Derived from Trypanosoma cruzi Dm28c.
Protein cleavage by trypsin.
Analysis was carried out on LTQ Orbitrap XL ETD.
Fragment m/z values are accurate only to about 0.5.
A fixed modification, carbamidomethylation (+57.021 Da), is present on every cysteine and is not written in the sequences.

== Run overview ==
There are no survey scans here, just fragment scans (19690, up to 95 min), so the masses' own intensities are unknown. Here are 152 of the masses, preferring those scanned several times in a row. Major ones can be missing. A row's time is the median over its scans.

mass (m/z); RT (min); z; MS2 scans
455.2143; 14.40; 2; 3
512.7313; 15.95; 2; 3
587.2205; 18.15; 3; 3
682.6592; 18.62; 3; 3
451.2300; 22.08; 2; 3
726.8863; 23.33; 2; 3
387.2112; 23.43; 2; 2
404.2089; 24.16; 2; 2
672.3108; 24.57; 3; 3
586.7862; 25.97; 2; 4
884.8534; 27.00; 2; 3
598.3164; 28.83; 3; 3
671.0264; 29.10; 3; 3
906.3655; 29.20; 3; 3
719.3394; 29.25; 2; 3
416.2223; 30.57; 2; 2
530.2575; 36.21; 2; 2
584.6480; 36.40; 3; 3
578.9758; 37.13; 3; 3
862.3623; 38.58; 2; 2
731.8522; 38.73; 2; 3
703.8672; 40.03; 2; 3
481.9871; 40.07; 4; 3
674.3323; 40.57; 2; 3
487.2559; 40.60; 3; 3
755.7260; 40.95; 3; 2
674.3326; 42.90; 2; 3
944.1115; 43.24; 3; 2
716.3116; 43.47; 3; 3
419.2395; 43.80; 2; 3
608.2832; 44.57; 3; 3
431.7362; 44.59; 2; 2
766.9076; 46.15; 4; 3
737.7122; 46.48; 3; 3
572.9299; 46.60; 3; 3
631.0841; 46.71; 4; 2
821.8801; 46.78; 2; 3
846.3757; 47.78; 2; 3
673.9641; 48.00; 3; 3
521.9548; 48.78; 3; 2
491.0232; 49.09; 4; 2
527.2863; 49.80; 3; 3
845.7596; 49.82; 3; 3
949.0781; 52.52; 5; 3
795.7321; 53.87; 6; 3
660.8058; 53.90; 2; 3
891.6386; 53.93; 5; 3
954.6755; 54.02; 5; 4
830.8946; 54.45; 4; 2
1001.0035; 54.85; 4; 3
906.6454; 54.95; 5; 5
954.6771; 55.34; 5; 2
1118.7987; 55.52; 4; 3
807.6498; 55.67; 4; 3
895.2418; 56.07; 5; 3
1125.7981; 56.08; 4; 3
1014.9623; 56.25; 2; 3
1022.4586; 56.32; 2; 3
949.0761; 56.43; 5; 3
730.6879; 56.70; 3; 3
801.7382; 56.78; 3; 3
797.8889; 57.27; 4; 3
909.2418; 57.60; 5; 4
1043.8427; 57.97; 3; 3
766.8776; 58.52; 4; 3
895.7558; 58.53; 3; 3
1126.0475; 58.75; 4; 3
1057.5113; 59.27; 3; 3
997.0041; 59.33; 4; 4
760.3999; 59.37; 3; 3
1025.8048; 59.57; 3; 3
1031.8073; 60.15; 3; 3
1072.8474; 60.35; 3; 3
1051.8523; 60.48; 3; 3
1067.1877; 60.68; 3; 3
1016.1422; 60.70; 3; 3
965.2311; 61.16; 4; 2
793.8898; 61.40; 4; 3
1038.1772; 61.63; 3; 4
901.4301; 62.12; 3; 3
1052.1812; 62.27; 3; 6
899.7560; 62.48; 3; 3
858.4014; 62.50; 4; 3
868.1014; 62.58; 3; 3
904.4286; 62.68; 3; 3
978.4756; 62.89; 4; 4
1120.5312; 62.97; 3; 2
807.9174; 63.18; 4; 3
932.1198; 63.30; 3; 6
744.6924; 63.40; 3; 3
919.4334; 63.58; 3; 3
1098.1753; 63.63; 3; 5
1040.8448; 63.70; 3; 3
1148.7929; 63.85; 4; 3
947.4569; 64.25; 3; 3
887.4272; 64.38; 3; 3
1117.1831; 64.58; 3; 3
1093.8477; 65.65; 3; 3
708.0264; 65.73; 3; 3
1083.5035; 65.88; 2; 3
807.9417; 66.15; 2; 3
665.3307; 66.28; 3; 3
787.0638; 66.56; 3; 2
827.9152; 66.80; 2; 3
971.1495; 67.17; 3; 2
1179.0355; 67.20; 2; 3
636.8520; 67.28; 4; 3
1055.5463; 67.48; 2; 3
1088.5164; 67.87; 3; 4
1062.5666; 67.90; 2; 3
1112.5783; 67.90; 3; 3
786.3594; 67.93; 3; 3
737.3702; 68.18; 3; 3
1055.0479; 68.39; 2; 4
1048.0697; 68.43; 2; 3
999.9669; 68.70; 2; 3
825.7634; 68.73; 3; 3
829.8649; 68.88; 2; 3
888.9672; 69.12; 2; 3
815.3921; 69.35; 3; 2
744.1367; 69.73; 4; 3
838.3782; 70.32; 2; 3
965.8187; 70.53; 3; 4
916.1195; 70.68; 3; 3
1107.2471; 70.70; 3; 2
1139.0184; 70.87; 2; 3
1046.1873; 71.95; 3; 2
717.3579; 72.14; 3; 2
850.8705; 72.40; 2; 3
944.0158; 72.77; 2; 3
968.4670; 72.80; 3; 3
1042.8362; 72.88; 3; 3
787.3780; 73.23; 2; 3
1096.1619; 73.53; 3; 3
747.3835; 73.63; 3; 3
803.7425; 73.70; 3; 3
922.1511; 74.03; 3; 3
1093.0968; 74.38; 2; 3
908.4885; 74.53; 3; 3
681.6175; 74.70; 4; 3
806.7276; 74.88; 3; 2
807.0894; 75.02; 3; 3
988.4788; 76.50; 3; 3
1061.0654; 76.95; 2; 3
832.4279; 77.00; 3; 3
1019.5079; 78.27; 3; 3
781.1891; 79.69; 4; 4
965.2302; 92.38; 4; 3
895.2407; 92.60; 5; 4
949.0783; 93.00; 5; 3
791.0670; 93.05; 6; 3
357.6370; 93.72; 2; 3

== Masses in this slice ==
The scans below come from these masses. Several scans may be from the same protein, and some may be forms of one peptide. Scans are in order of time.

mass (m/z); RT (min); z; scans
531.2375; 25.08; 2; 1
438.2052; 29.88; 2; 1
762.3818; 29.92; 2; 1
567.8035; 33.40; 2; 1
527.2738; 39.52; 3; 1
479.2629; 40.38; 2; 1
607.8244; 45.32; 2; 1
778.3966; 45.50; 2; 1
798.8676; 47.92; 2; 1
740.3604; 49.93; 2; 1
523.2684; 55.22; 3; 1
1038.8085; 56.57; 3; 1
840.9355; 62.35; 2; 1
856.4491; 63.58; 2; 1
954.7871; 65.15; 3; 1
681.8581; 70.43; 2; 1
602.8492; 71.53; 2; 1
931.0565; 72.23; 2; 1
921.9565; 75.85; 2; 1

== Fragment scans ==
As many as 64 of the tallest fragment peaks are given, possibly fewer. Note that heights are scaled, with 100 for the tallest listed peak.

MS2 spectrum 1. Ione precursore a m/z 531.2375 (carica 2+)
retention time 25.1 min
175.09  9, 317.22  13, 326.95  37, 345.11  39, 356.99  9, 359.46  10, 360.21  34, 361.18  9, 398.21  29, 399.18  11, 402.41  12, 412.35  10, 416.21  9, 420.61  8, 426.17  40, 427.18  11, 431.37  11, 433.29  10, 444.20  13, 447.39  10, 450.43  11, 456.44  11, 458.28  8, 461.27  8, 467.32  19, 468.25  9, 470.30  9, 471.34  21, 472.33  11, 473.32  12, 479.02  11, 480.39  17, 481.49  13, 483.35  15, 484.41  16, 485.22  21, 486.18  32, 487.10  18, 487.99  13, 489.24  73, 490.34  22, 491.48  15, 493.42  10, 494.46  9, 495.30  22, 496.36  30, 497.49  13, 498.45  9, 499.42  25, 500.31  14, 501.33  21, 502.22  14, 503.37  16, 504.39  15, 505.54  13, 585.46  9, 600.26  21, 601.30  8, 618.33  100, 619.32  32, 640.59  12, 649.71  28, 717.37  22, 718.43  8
Suggested sequence: unknown

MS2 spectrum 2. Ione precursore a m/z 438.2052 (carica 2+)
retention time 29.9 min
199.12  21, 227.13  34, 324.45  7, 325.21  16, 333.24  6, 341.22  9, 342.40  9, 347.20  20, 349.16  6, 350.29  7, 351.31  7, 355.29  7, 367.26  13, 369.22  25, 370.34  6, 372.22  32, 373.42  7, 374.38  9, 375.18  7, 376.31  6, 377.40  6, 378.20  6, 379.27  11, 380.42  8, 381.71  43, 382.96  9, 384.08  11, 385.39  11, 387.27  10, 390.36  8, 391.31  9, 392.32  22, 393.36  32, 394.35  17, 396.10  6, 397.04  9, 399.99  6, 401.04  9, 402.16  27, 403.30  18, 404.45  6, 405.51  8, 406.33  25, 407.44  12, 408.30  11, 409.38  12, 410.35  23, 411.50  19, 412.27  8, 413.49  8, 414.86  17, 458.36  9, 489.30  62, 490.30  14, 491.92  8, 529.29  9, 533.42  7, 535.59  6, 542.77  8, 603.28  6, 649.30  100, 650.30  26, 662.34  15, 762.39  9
Suggested sequence: not identified

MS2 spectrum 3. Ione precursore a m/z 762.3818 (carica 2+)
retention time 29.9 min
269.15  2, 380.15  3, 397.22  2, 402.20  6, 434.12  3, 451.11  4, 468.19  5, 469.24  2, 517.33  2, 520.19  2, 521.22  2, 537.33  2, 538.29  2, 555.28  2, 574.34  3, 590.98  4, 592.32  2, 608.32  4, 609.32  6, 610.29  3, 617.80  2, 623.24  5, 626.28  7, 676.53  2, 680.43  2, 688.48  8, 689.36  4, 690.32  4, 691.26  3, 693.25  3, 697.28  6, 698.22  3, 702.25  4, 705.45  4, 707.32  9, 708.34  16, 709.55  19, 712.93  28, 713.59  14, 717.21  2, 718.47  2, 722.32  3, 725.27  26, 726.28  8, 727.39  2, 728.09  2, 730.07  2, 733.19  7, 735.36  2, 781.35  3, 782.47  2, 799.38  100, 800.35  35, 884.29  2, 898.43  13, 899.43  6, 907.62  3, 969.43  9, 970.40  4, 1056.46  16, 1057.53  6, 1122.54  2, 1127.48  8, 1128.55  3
Suggested sequence: PGNQASAVPQGDVQR (confidence 99%)
Fragment annotation: 269.15 (b3), 380.15 (b4-NH3), 397.22 (b4), 402.20 (y3), 451.11 (b5-NH3), 468.19 (b5), 469.24 (b5 13C), 574.34 (y5), 608.32 (b7-H2O), 609.32 (b7-NH3), 626.28 (b7), 697.28 (a8), 702.25 (y6), 707.32 (b8-H2O), 708.34 (b8-NH3), 713.59 (y14++), 725.27 (b8), 726.28 (b8 13C), 781.35 (y7-H2O), 799.38 (y7), 800.35 (y7 13C), 898.43 (y8), 899.43 (y8 13C), 969.43 (y9), 970.40 (y9 13C), 1056.46 (y10), 1057.53 (y10 13C), 1127.48 (y11), 1128.55 (y11 13C)

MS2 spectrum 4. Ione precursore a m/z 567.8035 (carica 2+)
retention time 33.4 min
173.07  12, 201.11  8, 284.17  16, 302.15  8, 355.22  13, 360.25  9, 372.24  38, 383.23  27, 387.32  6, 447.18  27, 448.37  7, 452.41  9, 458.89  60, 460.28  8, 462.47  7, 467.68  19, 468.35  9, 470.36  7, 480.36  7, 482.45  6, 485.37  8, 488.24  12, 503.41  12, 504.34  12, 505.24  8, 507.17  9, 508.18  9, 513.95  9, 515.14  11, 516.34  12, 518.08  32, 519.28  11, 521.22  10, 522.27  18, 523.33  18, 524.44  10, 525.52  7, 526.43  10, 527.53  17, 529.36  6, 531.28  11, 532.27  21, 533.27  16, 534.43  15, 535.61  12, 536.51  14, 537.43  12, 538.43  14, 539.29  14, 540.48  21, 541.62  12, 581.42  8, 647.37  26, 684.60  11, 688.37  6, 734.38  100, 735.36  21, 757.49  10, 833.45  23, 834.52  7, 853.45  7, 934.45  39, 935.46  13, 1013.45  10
Suggested sequence: SLTVSEASNVK (confidence 99%)
Fragment annotation: 173.07 (a2), 201.11 (b2), 284.17 (b3-H2O), 302.15 (b3), 360.25 (y3), 383.23 (b4-H2O), 447.18 (y4), 448.37 (y4 13C), 458.89 (y9-H2O++), 460.28 (a5), 470.36 (b5-H2O), 488.24 (b5), 647.37 (y6), 688.37 (b7), 734.38 (y7), 735.36 (y7 13C), 833.45 (y8), 834.52 (y8 13C), 934.45 (y9), 935.46 (y9 13C)

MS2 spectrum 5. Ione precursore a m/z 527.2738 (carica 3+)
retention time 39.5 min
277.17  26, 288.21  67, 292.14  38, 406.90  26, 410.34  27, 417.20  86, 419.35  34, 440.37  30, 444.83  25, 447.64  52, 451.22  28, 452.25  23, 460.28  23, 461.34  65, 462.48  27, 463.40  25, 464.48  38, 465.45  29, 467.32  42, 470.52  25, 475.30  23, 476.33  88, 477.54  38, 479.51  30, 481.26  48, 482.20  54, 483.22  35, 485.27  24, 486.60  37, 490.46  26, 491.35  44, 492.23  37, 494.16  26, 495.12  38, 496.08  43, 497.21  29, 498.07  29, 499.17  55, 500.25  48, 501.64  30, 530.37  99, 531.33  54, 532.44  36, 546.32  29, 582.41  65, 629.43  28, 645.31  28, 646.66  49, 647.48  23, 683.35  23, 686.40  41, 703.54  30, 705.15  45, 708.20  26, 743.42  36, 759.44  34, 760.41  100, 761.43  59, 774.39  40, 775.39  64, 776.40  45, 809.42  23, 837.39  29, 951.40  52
Suggested sequence: AVHEEAAEGGVLEIR (confidence 99%)
Fragment annotation: 288.21 (y2), 410.34 (b8-H2O++), 417.20 (y3), 419.35 (b8++), 447.64 (b9++), 476.33 (b10++), 530.37 (y4), 582.41 (b12++), 629.43 (y5), 646.66 (b13++), 686.40 (y6), 703.54 (b14++), 708.20 (b7), 743.42 (y7), 837.39 (b8), 951.40 (b10)

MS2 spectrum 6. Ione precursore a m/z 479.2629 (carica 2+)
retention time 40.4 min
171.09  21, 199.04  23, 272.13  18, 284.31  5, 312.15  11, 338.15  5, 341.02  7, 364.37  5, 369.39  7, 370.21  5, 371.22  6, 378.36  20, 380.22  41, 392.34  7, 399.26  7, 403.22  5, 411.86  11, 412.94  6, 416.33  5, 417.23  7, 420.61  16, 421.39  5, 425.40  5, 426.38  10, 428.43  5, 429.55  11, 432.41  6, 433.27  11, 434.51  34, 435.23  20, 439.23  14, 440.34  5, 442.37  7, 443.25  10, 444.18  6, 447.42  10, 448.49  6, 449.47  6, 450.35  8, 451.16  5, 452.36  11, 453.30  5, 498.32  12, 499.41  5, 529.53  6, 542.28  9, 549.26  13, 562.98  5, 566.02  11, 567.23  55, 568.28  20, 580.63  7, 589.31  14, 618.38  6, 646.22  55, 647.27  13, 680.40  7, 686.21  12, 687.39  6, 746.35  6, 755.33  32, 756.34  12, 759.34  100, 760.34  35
Suggested sequence: VVLGEGMPR (confidence 99%)
Fragment annotation: 171.09 (a2), 199.04 (b2), 272.13 (y2), 312.15 (b3), 380.22 (y7++), 403.22 (y3), 498.32 (b5), 499.41 (b5 13C), 589.31 (y5), 646.22 (y6), 647.27 (y6 13C), 686.21 (b7), 687.39 (b7 13C), 759.34 (y7), 760.34 (y7 13C)

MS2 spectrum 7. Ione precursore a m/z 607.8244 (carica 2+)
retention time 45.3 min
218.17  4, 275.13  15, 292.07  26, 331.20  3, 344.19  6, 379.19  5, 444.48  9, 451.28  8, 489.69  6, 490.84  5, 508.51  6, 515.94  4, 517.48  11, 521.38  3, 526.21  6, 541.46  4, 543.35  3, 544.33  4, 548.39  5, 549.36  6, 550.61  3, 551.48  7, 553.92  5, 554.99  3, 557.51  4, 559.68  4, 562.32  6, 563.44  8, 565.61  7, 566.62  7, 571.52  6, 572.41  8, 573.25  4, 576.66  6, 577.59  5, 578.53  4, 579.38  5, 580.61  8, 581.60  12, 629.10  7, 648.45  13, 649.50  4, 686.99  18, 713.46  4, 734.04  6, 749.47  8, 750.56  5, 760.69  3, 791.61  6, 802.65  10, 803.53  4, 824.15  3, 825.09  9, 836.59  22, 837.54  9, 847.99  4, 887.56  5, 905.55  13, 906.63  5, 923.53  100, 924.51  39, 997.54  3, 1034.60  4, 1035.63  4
Suggested sequence: YQSSTGFLIAK (confidence 99%)
Fragment annotation: 218.17 (y2), 275.13 (b2-NH3), 292.07 (b2), 331.20 (y3), 379.19 (b3), 444.48 (y4), 517.48 (y10-H2O++), 648.45 (y6), 649.50 (y6 13C), 749.47 (y7), 750.56 (y7 13C), 836.59 (y8), 837.54 (y8 13C), 905.55 (y9-H2O), 906.63 (y9-H2O 13C), 923.53 (y9), 924.51 (y9 13C), 997.54 (b9), 1034.60 (y10-NH3)

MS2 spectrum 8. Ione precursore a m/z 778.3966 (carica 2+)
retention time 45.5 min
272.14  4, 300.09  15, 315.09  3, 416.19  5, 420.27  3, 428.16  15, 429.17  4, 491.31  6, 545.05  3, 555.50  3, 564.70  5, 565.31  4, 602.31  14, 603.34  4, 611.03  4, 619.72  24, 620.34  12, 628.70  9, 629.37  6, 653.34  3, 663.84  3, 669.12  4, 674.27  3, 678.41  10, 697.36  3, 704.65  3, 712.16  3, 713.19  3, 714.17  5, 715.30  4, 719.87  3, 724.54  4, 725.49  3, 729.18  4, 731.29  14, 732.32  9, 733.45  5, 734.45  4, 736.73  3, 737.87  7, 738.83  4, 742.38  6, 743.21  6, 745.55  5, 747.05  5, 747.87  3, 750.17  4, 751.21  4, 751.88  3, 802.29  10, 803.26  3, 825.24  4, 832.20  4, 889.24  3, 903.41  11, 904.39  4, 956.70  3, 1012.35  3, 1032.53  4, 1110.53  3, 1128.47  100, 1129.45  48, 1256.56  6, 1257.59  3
Suggested sequence: LWQPQTAEGEGALR (confidence 99%)
Fragment annotation: 272.14 (a2), 300.09 (b2), 416.19 (y4), 428.16 (b3), 429.17 (b3 13C), 564.70 (y11++), 602.31 (y6), 603.34 (y6 13C), 619.72 (y12-H2O++), 628.70 (y12++), 653.34 (b5), 731.29 (y7), 732.32 (y7 13C), 802.29 (y8), 803.26 (y8 13C), 903.41 (y9), 904.39 (y9 13C), 1110.53 (y11-H2O), 1128.47 (y11), 1129.45 (y11 13C), 1256.56 (y12), 1257.59 (y12 13C)

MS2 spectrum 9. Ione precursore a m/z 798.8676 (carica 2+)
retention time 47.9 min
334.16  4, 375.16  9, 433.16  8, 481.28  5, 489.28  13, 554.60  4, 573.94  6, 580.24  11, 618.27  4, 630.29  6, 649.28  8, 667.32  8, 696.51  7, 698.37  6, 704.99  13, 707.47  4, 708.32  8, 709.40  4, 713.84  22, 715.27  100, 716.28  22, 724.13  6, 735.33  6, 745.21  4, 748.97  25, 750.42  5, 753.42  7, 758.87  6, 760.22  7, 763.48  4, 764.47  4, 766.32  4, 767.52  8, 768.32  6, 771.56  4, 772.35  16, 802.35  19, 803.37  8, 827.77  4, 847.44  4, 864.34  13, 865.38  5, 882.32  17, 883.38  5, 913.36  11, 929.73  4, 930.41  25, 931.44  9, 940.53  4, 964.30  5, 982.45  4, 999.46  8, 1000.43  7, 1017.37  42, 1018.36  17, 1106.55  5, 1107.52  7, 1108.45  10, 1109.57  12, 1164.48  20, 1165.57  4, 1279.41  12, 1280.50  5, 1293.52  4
Suggested sequence: VAFDFSQSPENAER (confidence 99%)
Fragment annotation: 375.16 (y3), 433.16 (b4), 489.28 (y4), 580.24 (b5), 618.27 (y5), 649.28 (b6-H2O), 667.32 (b6), 698.37 (y6-NH3), 704.99 (y12-H2O++), 713.84 (y12++), 715.27 (y6), 716.28 (y6 13C), 802.35 (y7), 803.37 (y7 13C), 864.34 (b8-H2O), 882.32 (b8), 883.38 (b8 13C), 913.36 (y8-NH3), 930.41 (y8), 931.44 (y8 13C), 999.46 (y9-H2O), 1017.37 (y9), 1018.36 (y9 13C), 1108.45 (b10), 1164.48 (y10), 1165.57 (y10 13C), 1279.41 (y11), 1280.50 (y11 13C), 1293.52 (b12)

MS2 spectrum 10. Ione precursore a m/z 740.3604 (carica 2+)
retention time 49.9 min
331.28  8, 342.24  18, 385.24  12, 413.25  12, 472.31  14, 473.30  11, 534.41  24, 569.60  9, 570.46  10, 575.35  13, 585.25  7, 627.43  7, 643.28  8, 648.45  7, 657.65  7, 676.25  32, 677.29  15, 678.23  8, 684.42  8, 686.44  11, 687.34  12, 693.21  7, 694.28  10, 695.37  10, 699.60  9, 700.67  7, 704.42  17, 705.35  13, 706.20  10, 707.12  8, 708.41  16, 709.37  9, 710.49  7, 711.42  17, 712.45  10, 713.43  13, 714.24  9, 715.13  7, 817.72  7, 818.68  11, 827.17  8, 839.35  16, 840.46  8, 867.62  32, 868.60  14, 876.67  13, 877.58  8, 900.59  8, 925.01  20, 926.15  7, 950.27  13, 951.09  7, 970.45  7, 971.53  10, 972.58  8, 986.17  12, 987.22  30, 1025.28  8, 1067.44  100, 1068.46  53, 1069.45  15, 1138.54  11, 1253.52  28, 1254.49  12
Suggested sequence: LLDAPMYTEDGVR (confidence 99%)
Fragment annotation: 331.28 (y3), 342.24 (b3), 385.24 (a4), 413.25 (b4), 534.41 (y9++), 575.35 (y5), 627.43 (y11++), 676.25 (y6), 677.29 (y6 13C), 839.35 (y7), 840.46 (y7 13C), 970.45 (y8), 1067.44 (y9), 1068.46 (y9 13C), 1138.54 (y10), 1253.52 (y11), 1254.49 (y11 13C)

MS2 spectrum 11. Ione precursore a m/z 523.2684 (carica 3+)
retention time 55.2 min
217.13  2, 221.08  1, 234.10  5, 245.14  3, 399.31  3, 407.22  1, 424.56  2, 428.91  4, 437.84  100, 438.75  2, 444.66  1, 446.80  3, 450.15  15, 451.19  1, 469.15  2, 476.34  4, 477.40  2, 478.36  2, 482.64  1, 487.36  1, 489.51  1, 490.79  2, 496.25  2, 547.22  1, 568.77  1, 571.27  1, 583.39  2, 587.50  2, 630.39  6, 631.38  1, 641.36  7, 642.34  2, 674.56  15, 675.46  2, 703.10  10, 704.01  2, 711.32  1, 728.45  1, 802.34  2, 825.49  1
Suggested sequence: YGPNDPVELWLHK (confidence 90%)
Fragment annotation: 450.15 (y11+++), 674.56 (y11++), 703.10 (y12++)

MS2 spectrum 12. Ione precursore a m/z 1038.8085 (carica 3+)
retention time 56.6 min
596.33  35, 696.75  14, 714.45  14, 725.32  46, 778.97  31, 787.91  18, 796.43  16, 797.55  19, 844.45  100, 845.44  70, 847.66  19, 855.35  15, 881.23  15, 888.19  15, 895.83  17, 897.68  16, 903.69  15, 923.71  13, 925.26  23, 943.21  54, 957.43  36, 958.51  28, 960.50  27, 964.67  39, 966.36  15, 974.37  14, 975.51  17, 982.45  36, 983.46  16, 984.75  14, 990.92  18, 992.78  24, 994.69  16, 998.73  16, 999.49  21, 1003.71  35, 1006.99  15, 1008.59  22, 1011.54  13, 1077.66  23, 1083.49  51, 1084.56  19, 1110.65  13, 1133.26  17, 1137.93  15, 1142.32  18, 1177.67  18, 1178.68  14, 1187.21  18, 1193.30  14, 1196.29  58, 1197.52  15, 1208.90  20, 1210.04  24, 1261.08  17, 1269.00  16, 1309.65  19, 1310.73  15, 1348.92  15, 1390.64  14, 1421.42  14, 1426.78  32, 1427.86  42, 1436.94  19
Suggested sequence: VSSGTLSSLESQGDSQEILLTQEETCCR (confidence 90%)
Fragment annotation: 596.33 (y4), 725.32 (y5), 903.69 (b18++), 982.45 (y7), 983.46 (y7 13C), 1077.66 (y18++), 1083.49 (y8), 1084.56 (y8 13C), 1142.32 (y19++), 1309.65 (y10), 1390.64 (b26++), 1421.42 (y25++)

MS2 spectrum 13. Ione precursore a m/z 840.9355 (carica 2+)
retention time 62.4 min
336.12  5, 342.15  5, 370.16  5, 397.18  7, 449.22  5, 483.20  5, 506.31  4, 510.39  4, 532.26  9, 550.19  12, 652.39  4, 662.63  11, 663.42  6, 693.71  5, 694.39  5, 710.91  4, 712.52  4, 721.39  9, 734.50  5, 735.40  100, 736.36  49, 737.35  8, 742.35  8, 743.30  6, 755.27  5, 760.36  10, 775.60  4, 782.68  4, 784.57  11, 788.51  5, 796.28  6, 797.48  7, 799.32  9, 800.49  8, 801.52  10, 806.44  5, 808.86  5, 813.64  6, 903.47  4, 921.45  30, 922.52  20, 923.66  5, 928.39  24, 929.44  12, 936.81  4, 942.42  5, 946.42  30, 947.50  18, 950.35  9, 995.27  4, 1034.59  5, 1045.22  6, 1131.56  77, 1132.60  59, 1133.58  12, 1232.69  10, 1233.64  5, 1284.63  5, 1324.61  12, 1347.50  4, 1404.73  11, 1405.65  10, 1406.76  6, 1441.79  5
Suggested sequence: IYGDTPLWPQLYSK (confidence 99%)
Fragment annotation: 397.18 (y3), 449.22 (b4), 510.39 (y4), 532.26 (b5-H2O), 550.19 (b5), 735.40 (y6), 736.36 (y6 13C), 742.35 (b7-H2O), 760.36 (b7), 784.57 (y13++), 903.47 (y7-H2O), 921.45 (y7), 922.52 (y7 13C), 928.39 (b8-H2O), 929.44 (b8-H2O 13C), 946.42 (b8), 947.50 (b8 13C), 1034.59 (y8), 1131.56 (y9), 1132.60 (y9 13C), 1232.69 (y10), 1233.64 (y10 13C), 1284.63 (b11), 1404.73 (y12), 1405.65 (y12 13C)

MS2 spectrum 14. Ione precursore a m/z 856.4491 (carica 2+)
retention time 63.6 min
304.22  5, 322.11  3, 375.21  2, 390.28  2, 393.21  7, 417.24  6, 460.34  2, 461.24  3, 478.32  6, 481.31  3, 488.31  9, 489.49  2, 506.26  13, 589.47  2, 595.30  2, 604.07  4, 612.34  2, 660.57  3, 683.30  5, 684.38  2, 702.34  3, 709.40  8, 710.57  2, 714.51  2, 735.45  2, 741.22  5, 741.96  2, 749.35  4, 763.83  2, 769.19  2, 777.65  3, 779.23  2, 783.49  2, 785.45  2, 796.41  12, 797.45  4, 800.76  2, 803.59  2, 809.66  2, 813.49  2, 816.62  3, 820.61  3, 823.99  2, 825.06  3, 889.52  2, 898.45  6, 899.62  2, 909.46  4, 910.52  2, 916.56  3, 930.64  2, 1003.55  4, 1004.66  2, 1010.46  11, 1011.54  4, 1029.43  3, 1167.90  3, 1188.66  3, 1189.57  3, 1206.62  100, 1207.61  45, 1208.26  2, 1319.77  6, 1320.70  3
Suggested sequence: ASYALPVTLSDLYNGK (confidence 99%)
Fragment annotation: 304.22 (b3-H2O), 322.11 (b3), 375.21 (b4-H2O), 393.21 (b4), 478.32 (a5), 481.31 (y4), 488.31 (b5-H2O), 489.49 (b5-H2O 13C), 506.26 (b5), 660.57 (y12++), 702.34 (b7), 709.40 (y6), 710.57 (y6 13C), 785.45 (b8-H2O), 796.41 (y7), 797.45 (y7 13C), 803.59 (b8), 898.45 (b9-H2O), 899.62 (b9-H2O 13C), 909.46 (y8), 910.52 (y8 13C), 916.56 (b9), 1003.55 (b10), 1004.66 (b10 13C), 1010.46 (y9), 1011.54 (y9 13C), 1188.66 (y11-H2O), 1189.57 (y11-NH3), 1206.62 (y11), 1207.61 (y11 13C), 1319.77 (y12), 1320.70 (y12 13C)

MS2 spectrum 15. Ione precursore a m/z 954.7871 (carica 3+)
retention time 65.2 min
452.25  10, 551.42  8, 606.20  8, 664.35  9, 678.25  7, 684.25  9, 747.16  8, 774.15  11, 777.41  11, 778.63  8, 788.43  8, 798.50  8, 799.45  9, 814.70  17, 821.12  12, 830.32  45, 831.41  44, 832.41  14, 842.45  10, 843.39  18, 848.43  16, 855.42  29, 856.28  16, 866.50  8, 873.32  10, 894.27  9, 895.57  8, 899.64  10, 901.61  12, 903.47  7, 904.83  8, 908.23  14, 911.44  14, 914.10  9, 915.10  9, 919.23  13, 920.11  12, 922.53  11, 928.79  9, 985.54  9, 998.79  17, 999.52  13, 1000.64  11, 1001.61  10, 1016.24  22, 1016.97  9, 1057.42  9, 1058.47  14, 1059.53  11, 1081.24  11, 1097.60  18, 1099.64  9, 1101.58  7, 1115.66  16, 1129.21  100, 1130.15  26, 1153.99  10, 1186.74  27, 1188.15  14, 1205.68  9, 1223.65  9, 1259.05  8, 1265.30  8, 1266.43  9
Suggested sequence: GEGSCDPYTGEPGDIVIVLEQVKDER (confidence 90%)
Fragment annotation: 606.20 (b6), 855.42 (y15++), 866.50 (b8), 903.47 (y7), 915.10 (b18-H2O++), 999.52 (y8-NH3 or y18++), 1097.60 (y9-H2O), 1115.66 (y9), 1129.21 (y20++), 1186.74 (y21++)

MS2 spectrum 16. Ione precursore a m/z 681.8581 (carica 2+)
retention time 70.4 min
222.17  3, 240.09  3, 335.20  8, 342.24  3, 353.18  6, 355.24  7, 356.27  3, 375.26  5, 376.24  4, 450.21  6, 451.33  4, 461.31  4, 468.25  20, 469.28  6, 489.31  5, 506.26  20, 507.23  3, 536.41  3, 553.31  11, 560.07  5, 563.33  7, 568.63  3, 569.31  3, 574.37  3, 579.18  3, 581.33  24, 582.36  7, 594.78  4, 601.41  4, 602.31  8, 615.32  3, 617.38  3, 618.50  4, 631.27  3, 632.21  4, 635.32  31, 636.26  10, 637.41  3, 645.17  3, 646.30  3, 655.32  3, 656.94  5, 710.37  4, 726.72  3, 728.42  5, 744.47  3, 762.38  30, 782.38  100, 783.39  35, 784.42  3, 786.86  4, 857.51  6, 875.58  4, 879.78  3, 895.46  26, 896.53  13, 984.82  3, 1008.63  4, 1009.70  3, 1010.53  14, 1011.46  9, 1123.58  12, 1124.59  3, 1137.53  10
Suggested sequence: [Gln->pyro-Glu]-QKLDLFEMLSR (confidence 99%)
Fragment annotation: 222.17 (b2-H2O), 240.09 (b2), 335.20 (b3-H2O), 353.18 (b3), 375.26 (y3), 450.21 (b4-H2O), 468.25 (b4), 469.28 (b4 13C), 489.31 (y4-NH3), 506.26 (y4), 507.23 (y4 13C), 553.31 (a5 or y9-H2O++), 563.33 (b5-H2O), 581.33 (b5), 582.36 (b5 13C), 635.32 (y5), 636.26 (y5 13C), 710.37 (b6-H2O), 728.42 (b6), 782.38 (y6), 783.39 (y6 13C), 857.51 (b7), 895.46 (y7), 896.53 (y7 13C), 1010.53 (y8), 1011.46 (y8 13C), 1123.58 (y9), 1124.59 (y9 13C)

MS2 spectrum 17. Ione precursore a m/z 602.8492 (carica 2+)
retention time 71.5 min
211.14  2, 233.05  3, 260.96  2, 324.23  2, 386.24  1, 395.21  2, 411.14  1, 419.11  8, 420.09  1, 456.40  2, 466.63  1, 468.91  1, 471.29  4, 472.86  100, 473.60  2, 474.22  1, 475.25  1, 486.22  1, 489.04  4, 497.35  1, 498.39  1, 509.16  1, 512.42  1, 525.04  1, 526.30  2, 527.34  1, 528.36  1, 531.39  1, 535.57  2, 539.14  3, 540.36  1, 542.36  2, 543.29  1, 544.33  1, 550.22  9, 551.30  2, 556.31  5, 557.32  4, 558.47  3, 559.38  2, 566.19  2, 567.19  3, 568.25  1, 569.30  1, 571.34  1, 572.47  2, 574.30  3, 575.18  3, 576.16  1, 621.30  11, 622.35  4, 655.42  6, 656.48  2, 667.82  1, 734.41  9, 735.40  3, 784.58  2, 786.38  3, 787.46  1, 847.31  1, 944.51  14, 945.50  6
Suggested sequence: FIPLLAMPFR (confidence 99%)
Fragment annotation: 233.05 (a2), 419.11 (y3), 420.09 (y3 13C), 471.29 (b4), 472.86 (y8++), 550.22 (y4), 551.30 (y4 13C), 556.31 (a5), 621.30 (y5), 622.35 (y5 13C), 655.42 (b6), 656.48 (b6 13C), 734.41 (y6), 735.40 (y6 13C), 786.38 (b7), 787.46 (b7 13C), 944.51 (y8), 945.50 (y8 13C)

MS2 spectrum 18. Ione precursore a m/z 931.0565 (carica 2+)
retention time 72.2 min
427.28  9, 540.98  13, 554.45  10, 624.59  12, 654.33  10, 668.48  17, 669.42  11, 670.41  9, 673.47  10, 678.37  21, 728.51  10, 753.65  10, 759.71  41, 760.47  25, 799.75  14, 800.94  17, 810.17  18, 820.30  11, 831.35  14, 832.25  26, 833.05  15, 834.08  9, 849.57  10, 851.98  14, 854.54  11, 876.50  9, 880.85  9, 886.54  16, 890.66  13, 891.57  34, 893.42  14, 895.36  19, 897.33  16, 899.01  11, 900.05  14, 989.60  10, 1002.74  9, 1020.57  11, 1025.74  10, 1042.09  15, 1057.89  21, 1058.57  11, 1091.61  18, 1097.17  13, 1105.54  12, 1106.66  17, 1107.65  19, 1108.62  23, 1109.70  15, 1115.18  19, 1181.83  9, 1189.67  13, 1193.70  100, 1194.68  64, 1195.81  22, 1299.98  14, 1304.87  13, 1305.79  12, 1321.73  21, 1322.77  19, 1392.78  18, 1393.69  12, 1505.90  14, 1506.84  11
Suggested sequence: EILLAQPALLELEAPIK (confidence 99%)
Fragment annotation: 668.48 (b6), 753.65 (y14++), 810.17 (y15++), 1025.74 (y9), 1193.70 (y11), 1194.68 (y11 13C), 1304.87 (b12), 1305.79 (b12 13C), 1321.73 (y12), 1322.77 (y12 13C), 1392.78 (y13), 1393.69 (y13 13C), 1505.90 (y14), 1506.84 (y14 13C)

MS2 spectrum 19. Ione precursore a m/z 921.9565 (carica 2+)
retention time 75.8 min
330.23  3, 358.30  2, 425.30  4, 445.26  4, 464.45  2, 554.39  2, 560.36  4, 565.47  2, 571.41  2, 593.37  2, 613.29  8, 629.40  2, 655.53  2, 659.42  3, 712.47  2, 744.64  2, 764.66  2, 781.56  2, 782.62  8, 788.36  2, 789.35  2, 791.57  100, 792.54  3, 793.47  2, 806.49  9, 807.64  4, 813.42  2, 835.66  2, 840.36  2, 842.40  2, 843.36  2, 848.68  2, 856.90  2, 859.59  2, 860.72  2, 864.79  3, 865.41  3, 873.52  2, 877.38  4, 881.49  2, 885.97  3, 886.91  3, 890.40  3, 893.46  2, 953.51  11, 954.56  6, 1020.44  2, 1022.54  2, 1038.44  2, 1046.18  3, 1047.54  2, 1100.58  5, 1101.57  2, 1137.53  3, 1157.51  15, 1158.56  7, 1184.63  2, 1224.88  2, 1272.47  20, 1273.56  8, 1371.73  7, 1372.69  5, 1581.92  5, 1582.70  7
Suggested sequence: NFPLVDGFFFVDSNPK (confidence 99%)
Fragment annotation: 445.26 (y4), 560.36 (y5), 659.42 (y6), 782.62 (y14-H2O++), 788.36 (y7-H2O), 791.57 (y14++), 806.49 (y7), 807.64 (y7 13C), 890.40 (b8), 953.51 (y8), 954.56 (y8 13C), 1100.58 (y9), 1101.57 (y9 13C), 1157.51 (y10), 1158.56 (y10 13C), 1272.47 (y11), 1273.56 (y11 13C), 1371.73 (y12), 1372.69 (y12 13C), 1582.70 (b14-NH3)

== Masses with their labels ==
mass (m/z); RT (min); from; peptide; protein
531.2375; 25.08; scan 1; unassigned; -
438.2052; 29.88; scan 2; unassigned; -
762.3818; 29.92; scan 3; PGNQASAVPQGDVQR; Putative retrotransposon hot spot (RHS) protein (A0A2V2UMT8)
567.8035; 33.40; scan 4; SLTVSEASNVK; CHAT domain-containing protein (V5D9G5)
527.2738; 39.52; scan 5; AVHEEAAEGGVLEIR; CHAT domain-containing protein (V5D9G5)
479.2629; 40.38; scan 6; VVLGEGMPR; Heat shock protein DNAJ (V5AVT4)
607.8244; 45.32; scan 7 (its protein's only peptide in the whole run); YQSSTGFLIAK; Histone H3 variant (V5BSE9) (rests on one peptide)
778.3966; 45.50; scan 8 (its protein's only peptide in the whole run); LWQPQTAEGEGALR; Tudor domain-containing protein (V5BBA9) (rests on one peptide)
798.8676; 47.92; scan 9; VAFDFSQSPENAER; CHAT domain-containing protein (V5D9G5)
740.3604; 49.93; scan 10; LLDAPMYTEDGVR; CHAT domain-containing protein (V5D9G5)
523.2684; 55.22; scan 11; YGPNDPVELWLHK; RNA cytidine acetyltransferase (V5BJF5)
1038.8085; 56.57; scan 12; VSSGTLSSLESQGDSQEILLTQEETCCR; CHAT domain-containing protein (V5D9G5)
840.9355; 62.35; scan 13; IYGDTPLWPQLYSK; CHAT domain-containing protein (V5D9G5)
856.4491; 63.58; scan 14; ASYALPVTLSDLYNGK; Heat shock protein DNAJ (V5AVT4)
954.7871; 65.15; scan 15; GEGSCDPYTGEPGDIVIVLEQVKDER; Heat shock protein DNAJ (V5AVT4)
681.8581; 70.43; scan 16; [Gln->pyro-Glu]-QKLDLFEMLSR; CHAT domain-containing protein (V5D9G5)
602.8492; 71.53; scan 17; FIPLLAMPFR; RNA cytidine acetyltransferase (V5BJF5)
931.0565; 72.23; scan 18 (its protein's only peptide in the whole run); EILLAQPALLELEAPIK; Serine/threonine-protein phosphatase (V5BKU4) (rests on one peptide)
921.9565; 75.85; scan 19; NFPLVDGFFFVDSNPK; Putative retrotransposon hot spot (RHS) protein (A0A2V2UMT8)

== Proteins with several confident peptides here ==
- Scans 3 and 19: 2 peptides of Putative retrotransposon hot spot (RHS) protein (C4B63_164g21, A0A2V2UMT8). These scans cover residues 2-16 and 671-686 of its 800 residues.
- Scans 4, 5, 9, 10, 12, 13 and 16: 7 peptides of CHAT domain-containing protein (TCDM_07956, V5D9G5). These scans cover residues 131-158, 495-505, 559-569, 984-1024 and 1218-1232 of its 1365 residues.
- Scans 6, 14 and 15: 3 peptides of Heat shock protein DNAJ (TCDM_06863, V5AVT4). These scans cover residues 72-87, 190-215 and 267-275 of its 358 residues.
- Scans 11 and 17: 2 peptides of RNA cytidine acetyltransferase (TCDM_05153, V5BJF5). These scans cover residues 490-502 and 790-799 of its 1043 residues.